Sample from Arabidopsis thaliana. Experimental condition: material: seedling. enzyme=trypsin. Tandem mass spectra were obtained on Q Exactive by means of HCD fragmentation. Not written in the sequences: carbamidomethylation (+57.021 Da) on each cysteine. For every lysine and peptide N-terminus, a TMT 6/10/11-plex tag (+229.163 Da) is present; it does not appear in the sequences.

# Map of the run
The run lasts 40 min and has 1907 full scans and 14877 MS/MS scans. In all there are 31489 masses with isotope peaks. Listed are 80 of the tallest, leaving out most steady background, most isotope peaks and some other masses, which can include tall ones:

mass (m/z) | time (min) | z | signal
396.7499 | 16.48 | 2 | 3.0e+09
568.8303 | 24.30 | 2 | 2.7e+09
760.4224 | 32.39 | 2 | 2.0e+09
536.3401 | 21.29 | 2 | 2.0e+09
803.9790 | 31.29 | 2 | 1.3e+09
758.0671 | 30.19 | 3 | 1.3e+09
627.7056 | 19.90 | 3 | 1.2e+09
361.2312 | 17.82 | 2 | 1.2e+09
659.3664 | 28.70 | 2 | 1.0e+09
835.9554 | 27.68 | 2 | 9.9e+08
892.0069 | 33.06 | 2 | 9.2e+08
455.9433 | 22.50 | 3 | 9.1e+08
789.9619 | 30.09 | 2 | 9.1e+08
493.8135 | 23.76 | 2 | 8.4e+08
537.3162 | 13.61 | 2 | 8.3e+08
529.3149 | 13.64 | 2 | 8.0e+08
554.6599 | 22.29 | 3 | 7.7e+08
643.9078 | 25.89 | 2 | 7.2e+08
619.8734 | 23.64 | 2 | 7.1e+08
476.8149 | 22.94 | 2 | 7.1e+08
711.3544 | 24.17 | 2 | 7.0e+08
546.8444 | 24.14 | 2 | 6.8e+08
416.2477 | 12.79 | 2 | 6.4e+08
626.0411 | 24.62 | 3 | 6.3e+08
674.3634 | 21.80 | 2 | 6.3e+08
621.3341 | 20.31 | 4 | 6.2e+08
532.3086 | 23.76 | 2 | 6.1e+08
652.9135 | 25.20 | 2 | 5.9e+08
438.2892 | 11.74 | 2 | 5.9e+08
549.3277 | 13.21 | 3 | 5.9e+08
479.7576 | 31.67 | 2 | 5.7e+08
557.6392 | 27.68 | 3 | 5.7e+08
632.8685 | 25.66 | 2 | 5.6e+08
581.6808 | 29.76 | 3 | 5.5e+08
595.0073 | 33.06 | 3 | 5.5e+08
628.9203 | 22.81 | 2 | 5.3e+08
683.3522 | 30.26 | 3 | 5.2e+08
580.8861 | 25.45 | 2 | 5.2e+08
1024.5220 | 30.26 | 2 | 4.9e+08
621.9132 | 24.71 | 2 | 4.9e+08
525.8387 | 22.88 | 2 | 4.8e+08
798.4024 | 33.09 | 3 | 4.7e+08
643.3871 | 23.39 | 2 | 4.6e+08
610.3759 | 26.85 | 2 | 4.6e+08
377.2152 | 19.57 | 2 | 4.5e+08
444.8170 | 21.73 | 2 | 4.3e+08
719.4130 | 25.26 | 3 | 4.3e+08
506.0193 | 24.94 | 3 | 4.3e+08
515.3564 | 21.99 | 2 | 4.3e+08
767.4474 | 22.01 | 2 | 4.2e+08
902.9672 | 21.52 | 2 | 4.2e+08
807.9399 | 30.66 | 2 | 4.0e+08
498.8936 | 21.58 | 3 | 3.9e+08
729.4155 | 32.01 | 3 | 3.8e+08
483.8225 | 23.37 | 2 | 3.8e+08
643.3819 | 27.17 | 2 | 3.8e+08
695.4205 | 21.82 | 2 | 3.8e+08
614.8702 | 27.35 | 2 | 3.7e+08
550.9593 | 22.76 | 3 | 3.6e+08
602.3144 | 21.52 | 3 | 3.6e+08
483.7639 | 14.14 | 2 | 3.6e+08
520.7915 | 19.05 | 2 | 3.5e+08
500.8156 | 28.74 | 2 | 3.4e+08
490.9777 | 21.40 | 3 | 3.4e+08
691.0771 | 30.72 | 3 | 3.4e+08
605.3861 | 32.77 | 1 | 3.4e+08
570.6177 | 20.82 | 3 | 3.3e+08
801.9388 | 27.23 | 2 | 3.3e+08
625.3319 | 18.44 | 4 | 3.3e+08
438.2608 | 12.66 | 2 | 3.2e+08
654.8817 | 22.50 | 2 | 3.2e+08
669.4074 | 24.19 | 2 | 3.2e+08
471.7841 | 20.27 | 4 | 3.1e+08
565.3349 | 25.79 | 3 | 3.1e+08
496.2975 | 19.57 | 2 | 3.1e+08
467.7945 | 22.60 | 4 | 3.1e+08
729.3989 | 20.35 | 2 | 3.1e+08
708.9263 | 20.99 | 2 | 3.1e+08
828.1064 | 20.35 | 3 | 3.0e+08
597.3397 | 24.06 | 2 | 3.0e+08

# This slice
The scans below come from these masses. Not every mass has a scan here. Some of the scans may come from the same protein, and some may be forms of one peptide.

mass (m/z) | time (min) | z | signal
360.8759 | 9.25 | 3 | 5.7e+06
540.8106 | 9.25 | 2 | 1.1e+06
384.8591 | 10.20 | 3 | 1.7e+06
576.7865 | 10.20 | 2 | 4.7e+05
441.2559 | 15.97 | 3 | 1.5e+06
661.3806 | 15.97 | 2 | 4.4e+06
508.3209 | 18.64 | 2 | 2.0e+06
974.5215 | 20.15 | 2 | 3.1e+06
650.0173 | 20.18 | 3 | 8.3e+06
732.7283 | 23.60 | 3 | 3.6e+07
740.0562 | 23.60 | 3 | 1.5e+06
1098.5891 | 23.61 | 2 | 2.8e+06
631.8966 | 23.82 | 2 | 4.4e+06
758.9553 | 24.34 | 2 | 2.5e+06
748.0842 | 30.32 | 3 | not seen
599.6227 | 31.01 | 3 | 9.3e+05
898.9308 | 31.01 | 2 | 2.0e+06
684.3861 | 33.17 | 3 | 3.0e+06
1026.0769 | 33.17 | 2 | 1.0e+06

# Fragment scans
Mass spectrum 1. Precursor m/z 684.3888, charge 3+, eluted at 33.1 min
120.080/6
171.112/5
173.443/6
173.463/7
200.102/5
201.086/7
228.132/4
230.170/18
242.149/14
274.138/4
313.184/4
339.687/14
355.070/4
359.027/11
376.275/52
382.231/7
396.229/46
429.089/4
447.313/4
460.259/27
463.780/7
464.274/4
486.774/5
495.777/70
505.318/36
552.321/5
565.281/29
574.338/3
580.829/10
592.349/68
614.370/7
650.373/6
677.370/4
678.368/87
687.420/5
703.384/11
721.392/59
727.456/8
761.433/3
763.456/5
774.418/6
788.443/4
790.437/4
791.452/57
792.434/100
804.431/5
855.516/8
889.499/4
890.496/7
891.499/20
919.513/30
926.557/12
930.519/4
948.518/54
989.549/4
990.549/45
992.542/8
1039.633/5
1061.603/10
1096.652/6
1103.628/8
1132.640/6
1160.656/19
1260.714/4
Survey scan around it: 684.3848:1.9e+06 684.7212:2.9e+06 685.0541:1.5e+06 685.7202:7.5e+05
Assigned peaks: y1 at 376.275; y2 at 505.318; y3 at 592.349; y4 at 721.392; y5 at 792.434; y6 at 891.499; y7 at 948.518; y8 at 1061.603; y9 at 1132.640; b3 at 565.281; b4 at 678.368; b5 at 791.452; b6 at 919.513; b7 at 990.549; b8 at 1103.628; b9 at 1160.656; y3-H2O at 574.338; y4-H2O at 703.384; y5-H2O at 774.418; b4-CH4SO at 614.370; b5-CH4SO at 727.456; b6-CH4SO at 855.516; b8-CH4SO at 1039.633; b9-CH4SO at 1096.652; a4 at 650.373; a5 at 763.456; int(LG) at 171.112; int(QA) at 200.102; int(AE) at 201.086; int(GVA) at 228.132; int(LQ) at 242.149; tag ion at 230.170
Proposed peptide: TSM(+15.99)LLQALGVAESEK
Certainty: near certain, 99%
Not ruled out: none found
Source protein: Rubisco accumulation factor 1.2, chloroplastic (RAF1.2, Q9SR19)

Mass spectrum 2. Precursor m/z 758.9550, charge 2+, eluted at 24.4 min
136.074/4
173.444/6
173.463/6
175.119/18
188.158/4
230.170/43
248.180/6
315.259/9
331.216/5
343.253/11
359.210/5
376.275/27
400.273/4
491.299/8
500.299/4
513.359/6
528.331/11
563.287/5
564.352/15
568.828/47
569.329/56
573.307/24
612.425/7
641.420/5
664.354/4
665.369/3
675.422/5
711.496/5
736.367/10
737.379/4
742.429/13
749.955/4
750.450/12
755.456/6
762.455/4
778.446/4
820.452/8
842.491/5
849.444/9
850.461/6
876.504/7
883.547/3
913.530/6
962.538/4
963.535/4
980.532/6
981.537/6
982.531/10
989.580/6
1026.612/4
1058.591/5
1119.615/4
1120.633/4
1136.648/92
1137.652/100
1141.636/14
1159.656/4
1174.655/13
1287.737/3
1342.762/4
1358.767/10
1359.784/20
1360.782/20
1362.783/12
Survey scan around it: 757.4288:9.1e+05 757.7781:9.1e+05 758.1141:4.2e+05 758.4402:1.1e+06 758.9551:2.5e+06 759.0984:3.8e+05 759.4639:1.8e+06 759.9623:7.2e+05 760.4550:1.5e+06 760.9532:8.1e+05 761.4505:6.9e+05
Assigned peaks: y1 at 376.275; y2 at 491.299; y4 at 675.422; y5 at 762.455; y6 at 876.504; y7 at 989.580; y9 at 1174.655; b1 at 343.253; b2 at 400.273; b3 at 528.331; b4 at 641.420; b5 at 755.456; b6 at 842.491; b7 at 913.530; b8 at 1026.612; b9 at 1141.636; a1 at 315.259; parent-H2O++ at 749.955; parent-NH3++ at 750.450; tag ion at 230.170
Proposed peptide: IGQLNSAIDK
Certainty: near certain, 99%
Not ruled out: none found
Source protein: Low-density receptor-like protein (At3g02900, F4IYH7)

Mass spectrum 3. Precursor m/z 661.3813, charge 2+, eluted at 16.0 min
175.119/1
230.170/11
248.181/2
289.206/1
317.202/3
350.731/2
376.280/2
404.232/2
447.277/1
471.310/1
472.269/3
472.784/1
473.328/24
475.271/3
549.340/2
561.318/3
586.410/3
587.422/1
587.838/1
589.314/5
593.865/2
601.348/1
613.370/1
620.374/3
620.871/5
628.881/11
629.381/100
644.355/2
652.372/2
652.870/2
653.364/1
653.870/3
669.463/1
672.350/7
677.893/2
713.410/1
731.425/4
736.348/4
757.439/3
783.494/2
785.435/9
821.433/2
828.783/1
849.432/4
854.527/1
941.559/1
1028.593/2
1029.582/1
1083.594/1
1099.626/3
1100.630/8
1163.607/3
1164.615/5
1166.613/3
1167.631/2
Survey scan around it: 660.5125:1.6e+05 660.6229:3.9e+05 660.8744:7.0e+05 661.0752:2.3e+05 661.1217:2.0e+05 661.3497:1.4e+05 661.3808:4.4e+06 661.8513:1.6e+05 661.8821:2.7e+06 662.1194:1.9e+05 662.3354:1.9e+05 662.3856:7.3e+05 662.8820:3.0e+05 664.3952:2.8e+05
Assigned peaks: y2 at 473.328; y3 at 586.410; b1 at 317.202; b2 at 404.232; b3 at 475.271; b4 at 589.314; b5 at 736.348; b6 at 849.432; y5-CH4SO at 783.494; y6-CH4SO at 854.527; y7-CH4SO at 941.559; b5-CH4SO at 672.350; b6-CH4SO at 785.435; a1 at 289.206; a3 at 447.277; a4 at 561.318; a6 at 821.433; parent-CH4SO++ at 629.381; parent-H2O++ at 652.372; parent-NH3++ at 652.870; tag ion at 230.170
Proposed peptide: SSANM(+15.99)IPK
Certainty: near certain, 99%
Not ruled out: none found
Source protein: Rubisco accumulation factor 1.2, chloroplastic (RAF1.2, Q9SR19)

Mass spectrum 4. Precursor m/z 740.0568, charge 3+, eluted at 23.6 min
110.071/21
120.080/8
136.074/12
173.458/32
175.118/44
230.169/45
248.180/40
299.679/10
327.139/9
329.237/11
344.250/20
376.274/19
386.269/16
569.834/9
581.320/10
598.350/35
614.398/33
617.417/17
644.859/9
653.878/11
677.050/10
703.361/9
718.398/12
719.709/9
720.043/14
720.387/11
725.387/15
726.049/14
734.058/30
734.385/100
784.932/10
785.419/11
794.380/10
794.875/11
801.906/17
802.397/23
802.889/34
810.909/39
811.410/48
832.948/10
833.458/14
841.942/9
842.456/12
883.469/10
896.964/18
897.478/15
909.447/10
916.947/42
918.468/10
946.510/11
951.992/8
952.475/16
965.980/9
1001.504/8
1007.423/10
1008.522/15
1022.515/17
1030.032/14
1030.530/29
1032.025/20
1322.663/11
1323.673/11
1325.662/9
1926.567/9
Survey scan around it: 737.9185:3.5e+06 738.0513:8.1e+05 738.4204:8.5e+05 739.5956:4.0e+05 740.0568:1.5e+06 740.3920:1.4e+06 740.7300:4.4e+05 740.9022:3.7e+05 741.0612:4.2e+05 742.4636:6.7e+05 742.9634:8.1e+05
Assigned peaks: y1 at 175.118; y6 at 614.398; y16++ at 810.909; y18++ at 916.947; b1 at 386.269; b3 at 598.350; b3++ at 299.679; b12++ at 734.385; b13++ at 802.889; b16++ at 909.447; b17++ at 965.980; b18++ at 1022.515; y16-H2O++ at 801.906; y16-NH3++ at 802.397; b3-NH3 at 581.320; b13-NH3++ at 794.380; parent-H2O+++ at 734.058; imm(F) at 120.080; tag ion at 230.169; b13-NH3++ iso1 at 794.875; y16++ iso1 at 811.410
Proposed peptide: RPDQPFPTGQGGDGVGLLR plus a sodium ion in place of a proton (+21.982 Da), site not determined
Certainty: long shot, 25%
Not ruled out: none found
Source protein: Coatomer subunit delta (At5g05010, Q93Y22), if the peptide is right

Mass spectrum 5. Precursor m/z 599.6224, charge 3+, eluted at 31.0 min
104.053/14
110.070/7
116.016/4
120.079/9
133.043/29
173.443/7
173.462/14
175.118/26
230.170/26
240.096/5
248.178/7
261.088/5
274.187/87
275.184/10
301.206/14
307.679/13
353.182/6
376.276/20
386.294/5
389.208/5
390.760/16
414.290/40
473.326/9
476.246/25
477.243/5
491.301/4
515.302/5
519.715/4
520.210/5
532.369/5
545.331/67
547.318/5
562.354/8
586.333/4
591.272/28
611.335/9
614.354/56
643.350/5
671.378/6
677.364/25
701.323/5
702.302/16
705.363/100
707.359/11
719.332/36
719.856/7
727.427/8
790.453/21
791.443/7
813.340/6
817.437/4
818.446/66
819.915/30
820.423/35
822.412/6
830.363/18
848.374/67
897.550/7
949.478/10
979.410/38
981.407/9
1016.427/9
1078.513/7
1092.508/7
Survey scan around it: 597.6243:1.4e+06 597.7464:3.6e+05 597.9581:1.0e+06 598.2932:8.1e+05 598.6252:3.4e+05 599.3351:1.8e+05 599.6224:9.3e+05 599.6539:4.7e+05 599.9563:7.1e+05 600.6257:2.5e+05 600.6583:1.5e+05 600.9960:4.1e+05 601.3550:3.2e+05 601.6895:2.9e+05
Assigned peaks: y1 at 175.118; y2 at 274.187; y3 at 389.208; y4 at 476.246; y5 at 591.272; y6 at 719.332; y7 at 848.374; y8 at 979.410; y9 at 1092.508; b1 at 301.206; b2 at 414.290; b3 at 545.331; b4 at 705.363; b5 at 818.446; b6 at 949.478; b7 at 1078.513; y6-H2O at 701.323; y6-NH3 at 702.302; y7-H2O at 830.363; a2 at 386.294; a4 at 677.364; a5 at 790.453; int(ME) at 261.088; imm(M) at 104.053; imm(C(cam)) at 133.043; tag ion at 230.170
Proposed peptide: AIMCLMEQDSDVR
Certainty: near certain, 99%
Not ruled out: none found
Source protein: UDP-glycosyltransferase 71B7 (UGT71B7, Q9LSY5)

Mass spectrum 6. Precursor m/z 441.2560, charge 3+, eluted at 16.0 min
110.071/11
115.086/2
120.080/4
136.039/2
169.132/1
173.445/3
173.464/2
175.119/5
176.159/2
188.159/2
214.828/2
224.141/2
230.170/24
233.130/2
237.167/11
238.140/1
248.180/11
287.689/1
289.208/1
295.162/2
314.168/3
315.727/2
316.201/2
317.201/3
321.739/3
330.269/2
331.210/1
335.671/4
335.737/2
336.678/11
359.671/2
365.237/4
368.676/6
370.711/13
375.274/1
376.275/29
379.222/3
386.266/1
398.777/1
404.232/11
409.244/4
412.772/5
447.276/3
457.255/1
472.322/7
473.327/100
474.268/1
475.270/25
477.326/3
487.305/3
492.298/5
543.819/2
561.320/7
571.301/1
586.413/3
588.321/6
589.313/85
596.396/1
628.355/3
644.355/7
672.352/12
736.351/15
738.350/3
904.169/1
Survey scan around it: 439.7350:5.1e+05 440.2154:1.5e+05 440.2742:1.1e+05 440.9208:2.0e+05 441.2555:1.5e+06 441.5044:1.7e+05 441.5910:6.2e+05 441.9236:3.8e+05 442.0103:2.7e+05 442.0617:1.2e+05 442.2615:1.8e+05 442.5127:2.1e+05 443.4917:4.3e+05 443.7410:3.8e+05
The same neutral mass as scan 3, in a different charge state and at about the same time. The peaks in common include that scan's b1, b2, b3, b4, b5, y2 and y3.
Assigned peaks: y1 at 376.275; y2 at 473.327; y2++ at 237.167; y3 at 586.413; b1 at 317.201; b2 at 404.232; b3 at 475.270; b4 at 589.313; b5 at 736.351; b3-H2O at 457.255; b4-H2O at 571.301; b5-CH4SO at 672.352; a1 at 289.208; a3 at 447.276; a4 at 561.320; tag ion at 230.170
Proposed peptide: SSANM(+15.99)IPK
Certainty: near certain, 99%
Not ruled out: none found
Source protein: Rubisco accumulation factor 1.2, chloroplastic (RAF1.2, Q9SR19)

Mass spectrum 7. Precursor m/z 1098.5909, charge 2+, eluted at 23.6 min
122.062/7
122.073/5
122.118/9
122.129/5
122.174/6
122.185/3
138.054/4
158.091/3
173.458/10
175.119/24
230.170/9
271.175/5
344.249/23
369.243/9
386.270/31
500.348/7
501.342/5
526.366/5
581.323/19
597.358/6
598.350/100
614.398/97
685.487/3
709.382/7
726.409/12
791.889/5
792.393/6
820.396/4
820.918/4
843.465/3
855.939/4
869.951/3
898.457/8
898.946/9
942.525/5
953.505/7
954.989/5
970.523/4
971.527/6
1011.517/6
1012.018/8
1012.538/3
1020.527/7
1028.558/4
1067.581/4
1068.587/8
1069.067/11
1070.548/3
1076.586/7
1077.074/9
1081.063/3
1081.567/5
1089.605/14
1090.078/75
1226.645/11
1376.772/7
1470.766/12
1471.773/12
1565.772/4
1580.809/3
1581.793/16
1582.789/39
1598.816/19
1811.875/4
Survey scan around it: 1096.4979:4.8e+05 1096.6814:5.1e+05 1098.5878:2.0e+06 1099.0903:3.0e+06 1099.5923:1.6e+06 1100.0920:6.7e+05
Assigned peaks: y1 at 175.119; y6 at 614.398; y9 at 843.465; y10 at 971.527; y11 at 1028.558; y13 at 1226.645; y15 at 1470.766; y16 at 1598.816; b1 at 386.270; b3 at 598.350; b4 at 726.409; b6 at 970.523; b7 at 1067.581; b13 at 1582.789; b13++ at 791.889; b14++ at 820.396; b15++ at 869.951; b16++ at 898.457; b17++ at 954.989; b18++ at 1011.517; y1-NH3 at 158.091; y2-NH3 at 271.175; y16-H2O at 1580.809; y16-NH3 at 1581.793; b3-NH3 at 581.323; b4-NH3 at 709.382; b6-NH3 at 953.505; b13-NH3 at 1565.772; parent-NH3++ at 1090.078; tag ion at 230.170; b13++ iso1 at 792.393; b18++ iso1 at 1012.018; y15 iso1 at 1471.773
Proposed peptide: RPDQPFPTGQGGDGVGLLR
Certainty: near certain, 99%
Not ruled out: none found
Source protein: Coatomer subunit delta (At5g05010, Q93Y22)

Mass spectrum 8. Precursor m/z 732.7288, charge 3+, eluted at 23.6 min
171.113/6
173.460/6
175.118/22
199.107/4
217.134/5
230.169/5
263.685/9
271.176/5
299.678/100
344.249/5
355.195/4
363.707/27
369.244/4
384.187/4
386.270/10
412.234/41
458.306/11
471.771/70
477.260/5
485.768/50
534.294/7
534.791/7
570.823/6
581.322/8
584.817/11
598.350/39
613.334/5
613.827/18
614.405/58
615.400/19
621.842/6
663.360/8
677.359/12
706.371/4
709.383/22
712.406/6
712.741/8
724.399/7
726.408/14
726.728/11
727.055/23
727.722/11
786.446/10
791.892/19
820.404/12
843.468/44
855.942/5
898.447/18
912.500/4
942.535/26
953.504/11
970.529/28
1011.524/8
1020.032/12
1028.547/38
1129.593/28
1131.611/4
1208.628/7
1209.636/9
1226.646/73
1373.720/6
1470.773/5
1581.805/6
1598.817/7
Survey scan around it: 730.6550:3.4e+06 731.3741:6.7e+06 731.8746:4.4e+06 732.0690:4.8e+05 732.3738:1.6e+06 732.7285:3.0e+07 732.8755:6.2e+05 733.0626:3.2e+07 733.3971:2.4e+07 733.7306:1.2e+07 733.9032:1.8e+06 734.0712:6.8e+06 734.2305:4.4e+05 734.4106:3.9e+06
The same neutral mass as scan 7, in a different charge state and at about the same time. Shared peaks include that scan's b16++, b18++, y1, y9, y11, y13, y15 and y16.
Assigned peaks: y1 at 175.118; y4 at 458.306; y8 at 786.446; y9 at 843.468; y11 at 1028.547; y12 at 1129.593; y13 at 1226.646; y13++ at 613.827; y14 at 1373.720; y15 at 1470.773; y16 at 1598.817; b1 at 386.270; b3 at 598.350; b3++ at 299.678; b4 at 726.408; b4++ at 363.707; b5++ at 412.234; b6 at 970.529; b6++ at 485.768; b7++ at 534.294; b8++ at 584.817; b9++ at 613.334; b10++ at 677.359; b13++ at 791.892; b14++ at 820.404; b16++ at 898.447; b18++ at 1011.524; y2-NH3 at 271.176; y16-NH3 at 1581.805; b3-NH3 at 581.322; b4-NH3 at 709.383; b4-NH3++ at 355.195; b6-NH3 at 953.504; b9-NH3 at 1208.628; a6 at 942.535; parent-H2O+++ at 726.728; parent-NH3+++ at 727.055; int(GL) at 171.113; int(PT) at 199.107; int(PTGQ) at 384.187; tag ion at 230.169; b7++ iso1 at 534.791; b9-NH3 iso1 at 1209.636
Proposed peptide: RPDQPFPTGQGGDGVGLLR
Certainty: near certain, 99%
Not ruled out: none found
Source protein: Coatomer subunit delta (At5g05010, Q93Y22)

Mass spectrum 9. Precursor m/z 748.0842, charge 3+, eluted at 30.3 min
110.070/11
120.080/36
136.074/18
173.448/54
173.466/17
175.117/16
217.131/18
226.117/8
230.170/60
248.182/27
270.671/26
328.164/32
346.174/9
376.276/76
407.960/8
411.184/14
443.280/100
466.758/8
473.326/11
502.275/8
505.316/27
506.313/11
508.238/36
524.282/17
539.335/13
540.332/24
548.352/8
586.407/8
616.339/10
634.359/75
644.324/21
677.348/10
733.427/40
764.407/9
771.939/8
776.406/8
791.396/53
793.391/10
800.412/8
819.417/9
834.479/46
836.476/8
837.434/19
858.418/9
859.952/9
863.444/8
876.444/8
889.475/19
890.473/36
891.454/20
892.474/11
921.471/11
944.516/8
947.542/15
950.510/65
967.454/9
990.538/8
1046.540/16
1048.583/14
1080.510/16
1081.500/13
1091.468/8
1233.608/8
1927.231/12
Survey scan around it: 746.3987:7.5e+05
Assigned peaks: y1 at 376.276; y2 at 505.316; y3 at 634.359; y4 at 733.427; y5 at 834.479; b3 at 443.280; b4 at 540.332; b8 at 950.510; int(PFT-H2O) at 328.164; int(PFT) at 346.174; int(PPTD) at 411.184; int(PPPTD) at 508.238; imm(F) at 120.080; tag ion at 230.170
Proposed peptide: AAAPPPTDPFTLTVEEK
Certainty: near certain, 99%
Not ruled out: none found
Source protein: Coatomer subunit delta (At5g05010, Q93Y22)

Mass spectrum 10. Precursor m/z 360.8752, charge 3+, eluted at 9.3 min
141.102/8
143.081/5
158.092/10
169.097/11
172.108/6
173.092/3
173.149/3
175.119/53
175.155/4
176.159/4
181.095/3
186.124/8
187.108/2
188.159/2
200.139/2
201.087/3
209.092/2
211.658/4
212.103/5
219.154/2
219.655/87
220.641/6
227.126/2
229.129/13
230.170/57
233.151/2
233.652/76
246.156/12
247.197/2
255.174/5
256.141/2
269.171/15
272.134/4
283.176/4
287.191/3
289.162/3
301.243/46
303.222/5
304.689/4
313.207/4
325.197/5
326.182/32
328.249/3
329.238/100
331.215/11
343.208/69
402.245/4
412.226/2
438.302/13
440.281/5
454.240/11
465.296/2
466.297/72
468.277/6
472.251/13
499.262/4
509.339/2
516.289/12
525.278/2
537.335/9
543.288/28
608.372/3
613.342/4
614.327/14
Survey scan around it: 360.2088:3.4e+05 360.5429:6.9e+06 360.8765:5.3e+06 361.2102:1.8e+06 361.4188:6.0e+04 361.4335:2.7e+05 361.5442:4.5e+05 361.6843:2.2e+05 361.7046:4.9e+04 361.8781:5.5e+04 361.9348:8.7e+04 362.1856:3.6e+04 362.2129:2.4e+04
Assigned peaks: y1 at 175.119; y2 at 289.162; y3 at 402.245; y4 at 516.289; y5 at 613.342; b1 at 331.215; b2 at 468.277; y1-NH3 at 158.092; y2-NH3 at 272.134; y4-NH3 at 499.262; a1 at 303.222; a2 at 440.281; a3 at 537.335; tag ion at 230.170
Proposed peptide: THPNINR
Certainty: very likely, 90%
Not ruled out: none found
Source protein: Coatomer subunit delta (At5g05010, Q93Y22)

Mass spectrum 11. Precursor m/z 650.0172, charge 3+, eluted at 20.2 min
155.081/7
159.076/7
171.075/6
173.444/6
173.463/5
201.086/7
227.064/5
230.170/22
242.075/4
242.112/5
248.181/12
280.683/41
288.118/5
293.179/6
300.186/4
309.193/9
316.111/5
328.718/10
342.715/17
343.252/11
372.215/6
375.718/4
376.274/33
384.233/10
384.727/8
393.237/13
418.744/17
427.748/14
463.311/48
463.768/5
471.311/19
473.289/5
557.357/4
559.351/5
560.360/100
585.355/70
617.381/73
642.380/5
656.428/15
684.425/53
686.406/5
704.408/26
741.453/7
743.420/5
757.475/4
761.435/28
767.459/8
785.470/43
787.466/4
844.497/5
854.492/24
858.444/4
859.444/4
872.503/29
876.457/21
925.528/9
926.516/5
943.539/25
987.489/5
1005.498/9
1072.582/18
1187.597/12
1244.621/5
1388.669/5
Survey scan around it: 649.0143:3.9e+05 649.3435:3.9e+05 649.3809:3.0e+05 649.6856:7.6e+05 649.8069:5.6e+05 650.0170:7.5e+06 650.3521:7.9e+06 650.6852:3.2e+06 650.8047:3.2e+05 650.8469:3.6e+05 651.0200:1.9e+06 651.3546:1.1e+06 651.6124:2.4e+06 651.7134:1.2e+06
Assigned peaks: y1 at 376.274; y2 at 463.311; y3 at 560.360; y3++ at 280.683; y4 at 617.381; y4++ at 309.193; y5 at 704.408; y6 at 761.435; y7 at 876.457; y8 at 1005.498; b1 at 343.252; b2 at 471.311; b3 at 585.355; b4 at 684.425; b5 at 785.470; b6 at 872.503; b7 at 943.539; b8 at 1072.582; b9 at 1187.597; b10 at 1244.621; b12 at 1388.669; y4-H2O++ at 300.186; y5-H2O at 686.406; y6-H2O at 743.420; y6-H2O++ at 372.215; y7-H2O at 858.444; y7-NH3 at 859.444; y8-H2O at 987.489; b5-H2O at 767.459; b6-H2O at 854.492; b7-H2O at 925.528; b7-NH3 at 926.516; a3 at 557.357; a4 at 656.428; a5 at 757.475; int(GP) at 155.081; int(SA) at 159.076; int(AE) at 201.086; int(SGP) at 242.112; int(SAE) at 288.118; int(AED) at 316.111; tag ion at 230.170
Proposed peptide: LQNVTSAEDGSGPSK
Certainty: near certain, 99%
Not ruled out: none found
Source protein: hypothetical protein (At5g39590, A0A178UH81)

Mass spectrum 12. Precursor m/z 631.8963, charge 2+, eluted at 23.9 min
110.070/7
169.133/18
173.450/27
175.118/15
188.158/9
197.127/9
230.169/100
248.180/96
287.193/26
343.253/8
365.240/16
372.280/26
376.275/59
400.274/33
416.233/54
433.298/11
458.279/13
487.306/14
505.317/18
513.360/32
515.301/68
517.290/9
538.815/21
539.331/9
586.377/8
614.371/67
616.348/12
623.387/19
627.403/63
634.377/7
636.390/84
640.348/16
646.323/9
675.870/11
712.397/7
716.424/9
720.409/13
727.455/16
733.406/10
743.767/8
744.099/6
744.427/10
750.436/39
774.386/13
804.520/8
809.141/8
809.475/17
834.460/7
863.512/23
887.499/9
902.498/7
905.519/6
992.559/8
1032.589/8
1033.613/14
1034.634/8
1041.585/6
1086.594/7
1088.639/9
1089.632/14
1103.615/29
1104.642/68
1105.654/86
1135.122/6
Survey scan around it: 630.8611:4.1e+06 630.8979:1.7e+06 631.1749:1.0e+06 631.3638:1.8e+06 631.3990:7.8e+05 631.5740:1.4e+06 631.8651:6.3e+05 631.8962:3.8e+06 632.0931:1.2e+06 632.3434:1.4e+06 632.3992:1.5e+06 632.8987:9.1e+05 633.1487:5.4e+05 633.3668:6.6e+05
Assigned peaks: y1 at 376.275; y2 at 539.331; y3 at 636.390; y4 at 750.436; y5 at 863.512; b1 at 287.193; b2 at 400.274; b3 at 513.360; b4 at 627.403; y4-NH3 at 733.406; a2 at 372.280; parent-NH3++ at 623.387; tag ion at 230.169
Proposed peptide: GILNPYK
Certainty: near certain, 99%
Not ruled out: none found
Source protein: D-2-hydroxyglutarate dehydrogenase, mitochondrial (D2HGDH, O23240)

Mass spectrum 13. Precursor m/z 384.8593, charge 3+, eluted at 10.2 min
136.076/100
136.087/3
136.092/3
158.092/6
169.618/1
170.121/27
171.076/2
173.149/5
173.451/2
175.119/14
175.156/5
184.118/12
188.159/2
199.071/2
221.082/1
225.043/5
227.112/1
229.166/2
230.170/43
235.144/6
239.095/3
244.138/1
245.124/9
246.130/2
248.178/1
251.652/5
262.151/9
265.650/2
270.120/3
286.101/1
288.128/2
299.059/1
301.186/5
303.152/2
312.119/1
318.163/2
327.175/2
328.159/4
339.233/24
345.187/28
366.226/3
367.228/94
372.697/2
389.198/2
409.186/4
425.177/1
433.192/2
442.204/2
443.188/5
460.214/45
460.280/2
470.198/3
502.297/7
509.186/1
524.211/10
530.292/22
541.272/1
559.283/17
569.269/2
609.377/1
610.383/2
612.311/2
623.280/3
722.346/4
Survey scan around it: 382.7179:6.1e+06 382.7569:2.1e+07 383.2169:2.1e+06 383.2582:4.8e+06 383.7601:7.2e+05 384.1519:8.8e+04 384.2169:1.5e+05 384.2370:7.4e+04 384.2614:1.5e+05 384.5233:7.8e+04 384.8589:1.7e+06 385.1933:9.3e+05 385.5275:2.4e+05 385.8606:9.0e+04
Assigned peaks: y1 at 175.119; y2 at 262.151; y3 at 409.186; y4 at 524.211; y5 at 623.280; b1 at 367.228; b1++ at 184.118; b2 at 530.292; b2++ at 265.650; b4++ at 372.697; y1-NH3 at 158.092; y2-H2O at 244.138; y2-NH3 at 245.124; y3-CH4SO at 345.187; y4-CH4SO at 460.214; y5-CH4SO at 559.283; y6-CH4SO at 722.346; a1 at 339.233; a2 at 502.297; imm(Y) at 136.076; tag ion at 230.170; y2-NH3 iso1 at 246.130
Proposed peptide: HYVDM(+15.99)SR
Certainty: near certain, 99%
Not ruled out: none found
Source protein: Coatomer subunit delta (At5g05010, Q93Y22)

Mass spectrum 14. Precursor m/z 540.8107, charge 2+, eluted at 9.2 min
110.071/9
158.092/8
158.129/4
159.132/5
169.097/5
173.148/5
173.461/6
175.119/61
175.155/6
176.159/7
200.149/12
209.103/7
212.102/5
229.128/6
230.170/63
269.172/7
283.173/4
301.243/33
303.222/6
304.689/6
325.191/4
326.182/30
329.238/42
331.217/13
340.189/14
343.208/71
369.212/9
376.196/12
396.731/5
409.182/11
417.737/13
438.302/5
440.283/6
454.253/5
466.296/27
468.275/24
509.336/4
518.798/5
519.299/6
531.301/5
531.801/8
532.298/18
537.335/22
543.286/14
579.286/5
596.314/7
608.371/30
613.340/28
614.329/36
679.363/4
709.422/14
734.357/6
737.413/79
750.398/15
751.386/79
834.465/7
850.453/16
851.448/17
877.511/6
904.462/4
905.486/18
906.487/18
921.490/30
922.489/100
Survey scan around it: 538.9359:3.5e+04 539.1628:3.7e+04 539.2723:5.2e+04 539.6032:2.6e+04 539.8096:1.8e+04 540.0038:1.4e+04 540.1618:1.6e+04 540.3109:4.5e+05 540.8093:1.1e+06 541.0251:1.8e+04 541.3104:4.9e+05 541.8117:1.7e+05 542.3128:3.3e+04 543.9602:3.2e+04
Same neutral mass as scan 10, in a different charge state and at about the same time. The peaks in common include scan 10's b1, b2, y1 and y5.
Assigned peaks: y1 at 175.119; y5 at 613.340; y6 at 750.398; b1 at 331.217; b2 at 468.275; b4++ at 340.189; b5++ at 396.731; y1-NH3 at 158.092; y5-NH3 at 596.314; a1 at 303.222; a2 at 440.283; a3 at 537.335; parent-H2O++ at 531.801; parent-NH3++ at 532.298; imm(H) at 110.071; tag ion at 230.170
Proposed peptide: THPNINR
Certainty: near certain, 99%
Not ruled out: none found
Source protein: Coatomer subunit delta (At5g05010, Q93Y22)

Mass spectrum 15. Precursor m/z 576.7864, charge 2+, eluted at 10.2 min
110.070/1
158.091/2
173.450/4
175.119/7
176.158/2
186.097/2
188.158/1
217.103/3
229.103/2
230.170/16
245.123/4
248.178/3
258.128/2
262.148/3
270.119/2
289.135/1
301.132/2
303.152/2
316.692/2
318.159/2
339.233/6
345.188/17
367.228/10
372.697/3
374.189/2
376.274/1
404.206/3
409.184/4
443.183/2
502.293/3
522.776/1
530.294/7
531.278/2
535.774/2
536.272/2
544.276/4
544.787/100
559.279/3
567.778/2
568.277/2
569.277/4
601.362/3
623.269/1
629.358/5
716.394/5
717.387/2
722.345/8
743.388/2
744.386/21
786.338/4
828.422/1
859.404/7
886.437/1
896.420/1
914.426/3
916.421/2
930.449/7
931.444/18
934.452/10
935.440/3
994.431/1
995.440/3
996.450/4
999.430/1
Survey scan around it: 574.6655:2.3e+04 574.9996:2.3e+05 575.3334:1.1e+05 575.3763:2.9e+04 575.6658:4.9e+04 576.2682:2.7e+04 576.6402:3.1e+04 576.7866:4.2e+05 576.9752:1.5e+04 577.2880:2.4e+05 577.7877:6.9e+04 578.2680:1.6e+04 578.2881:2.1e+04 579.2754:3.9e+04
The same neutral mass as scan 13, in a different charge state and at about the same time. The peaks in common include scan 13's b1, b2, b4++, y1, y2, y3 and y5.
Assigned peaks: y1 at 175.119; y2 at 262.148; y3 at 409.184; y5 at 623.269; y6 at 786.338; b1 at 367.228; b2 at 530.294; b3 at 629.358; b4 at 744.386; b4++ at 372.697; y1-NH3 at 158.091; y2-NH3 at 245.123; y3-CH4SO at 345.188; y5-CH4SO at 559.279; y6-CH4SO at 722.345; a1 at 339.233; a2 at 502.293; a3 at 601.362; a4 at 716.394; parent-CH4SO++ at 544.787; parent-H2O++ at 567.778; parent-NH3++ at 568.277; imm(H) at 110.070; tag ion at 230.170
Proposed peptide: HYVDM(+15.99)SR
Certainty: near certain, 99%
Not ruled out: none found
Source protein: Coatomer subunit delta (At5g05010, Q93Y22)

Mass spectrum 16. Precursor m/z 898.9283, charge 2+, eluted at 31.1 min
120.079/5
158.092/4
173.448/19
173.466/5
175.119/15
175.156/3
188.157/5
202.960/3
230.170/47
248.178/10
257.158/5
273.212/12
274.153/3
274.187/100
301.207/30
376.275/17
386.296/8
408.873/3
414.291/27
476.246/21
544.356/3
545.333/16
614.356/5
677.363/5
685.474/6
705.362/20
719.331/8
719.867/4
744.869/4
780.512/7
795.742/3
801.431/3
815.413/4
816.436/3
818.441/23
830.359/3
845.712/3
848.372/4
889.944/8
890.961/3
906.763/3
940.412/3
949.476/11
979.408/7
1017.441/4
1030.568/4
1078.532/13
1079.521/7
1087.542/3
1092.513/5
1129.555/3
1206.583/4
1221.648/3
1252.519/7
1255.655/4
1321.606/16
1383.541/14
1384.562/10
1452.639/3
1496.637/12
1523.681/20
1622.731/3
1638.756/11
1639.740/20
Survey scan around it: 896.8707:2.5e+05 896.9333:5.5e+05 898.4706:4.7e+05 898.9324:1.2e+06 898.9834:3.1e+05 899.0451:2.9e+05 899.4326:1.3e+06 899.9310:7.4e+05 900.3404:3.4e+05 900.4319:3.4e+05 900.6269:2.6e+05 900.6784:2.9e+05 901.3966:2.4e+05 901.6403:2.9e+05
Same neutral mass as scan 5, in a different charge state and at about the same time. Recurring here: that scan's b7, y1, y2, y4, y6, y7, y8 and y9.
Assigned peaks: y1 at 175.119; y2 at 274.187; y4 at 476.246; y6 at 719.331; y7 at 848.372; y8 at 979.408; y9 at 1092.513; y10 at 1252.519; y12 at 1496.637; b1 at 301.207; b2 at 414.291; b3 at 545.333; b4 at 705.362; b5 at 818.441; b6 at 949.476; b7 at 1078.532; b8 at 1206.583; b9 at 1321.606; b11 at 1523.681; b12 at 1622.731; y1-NH3 at 158.092; y2-NH3 at 257.158; y7-H2O at 830.359; a1 at 273.212; a2 at 386.296; a4 at 677.363; tag ion at 230.170
Proposed peptide: AIMCLMEQDSDVR
Certainty: near certain, 99%
Not ruled out: none found
Source protein: UDP-glycosyltransferase 71B7 (UGT71B7, Q9LSY5)

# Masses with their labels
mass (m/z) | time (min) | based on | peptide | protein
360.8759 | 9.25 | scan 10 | THPNINR | At5g05010
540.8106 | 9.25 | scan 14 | THPNINR | At5g05010
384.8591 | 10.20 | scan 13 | HYVDM(+15.99)SR | At5g05010
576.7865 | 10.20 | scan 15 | HYVDM(+15.99)SR | At5g05010
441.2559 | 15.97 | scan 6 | SSANM(+15.99)IPK | RAF1.2
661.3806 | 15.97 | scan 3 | SSANM(+15.99)IPK | RAF1.2
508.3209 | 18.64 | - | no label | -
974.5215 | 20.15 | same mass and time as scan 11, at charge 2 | LQNVTSAEDGSGPSK | hypothetical protein (A0A178UH81)
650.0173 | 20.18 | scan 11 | LQNVTSAEDGSGPSK | hypothetical protein (A0A178UH81)
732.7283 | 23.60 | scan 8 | RPDQPFPTGQGGDGVGLLR | At5g05010
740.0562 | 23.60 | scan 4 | RPDQPFPTGQGGDGVGLLR, carrying a sodium ion in place of a proton (+21.982 Da) at an undetermined site (only a guess) | At5g05010, if the peptide is right
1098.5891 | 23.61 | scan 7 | RPDQPFPTGQGGDGVGLLR | At5g05010
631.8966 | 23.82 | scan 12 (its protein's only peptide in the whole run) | GILNPYK | D2HGDH (rests on one peptide)
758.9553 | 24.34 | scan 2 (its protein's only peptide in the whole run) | IGQLNSAIDK | Low-density receptor-like protein (F4IYH7) (rests on one peptide)
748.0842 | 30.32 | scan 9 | AAAPPPTDPFTLTVEEK | At5g05010
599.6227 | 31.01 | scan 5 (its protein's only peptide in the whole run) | AIMCLMEQDSDVR | UGT71B7 (rests on one peptide)
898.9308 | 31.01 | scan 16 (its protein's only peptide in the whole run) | AIMCLMEQDSDVR | UGT71B7 (rests on one peptide)
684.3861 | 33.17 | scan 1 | TSM(+15.99)LLQALGVAESEK | RAF1.2
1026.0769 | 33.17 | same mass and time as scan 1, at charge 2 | TSM(+15.99)LLQALGVAESEK | RAF1.2

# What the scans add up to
- Scans 1, 3 and 6: 2 peptides of Rubisco accumulation factor 1.2, chloroplastic (RAF1.2, Q9SR19). These scans cover residues 49-56 and 241-255 of its 449 residues.
- Scans 7, 8, 9, 10, 13, 14 and 15: 4 peptides of Coatomer subunit delta (At5g05010, Q93Y22). These scans cover residues 20-26, 276-292, 340-346 and 359-377 of its 527 residues. Scan 4 may belong here too.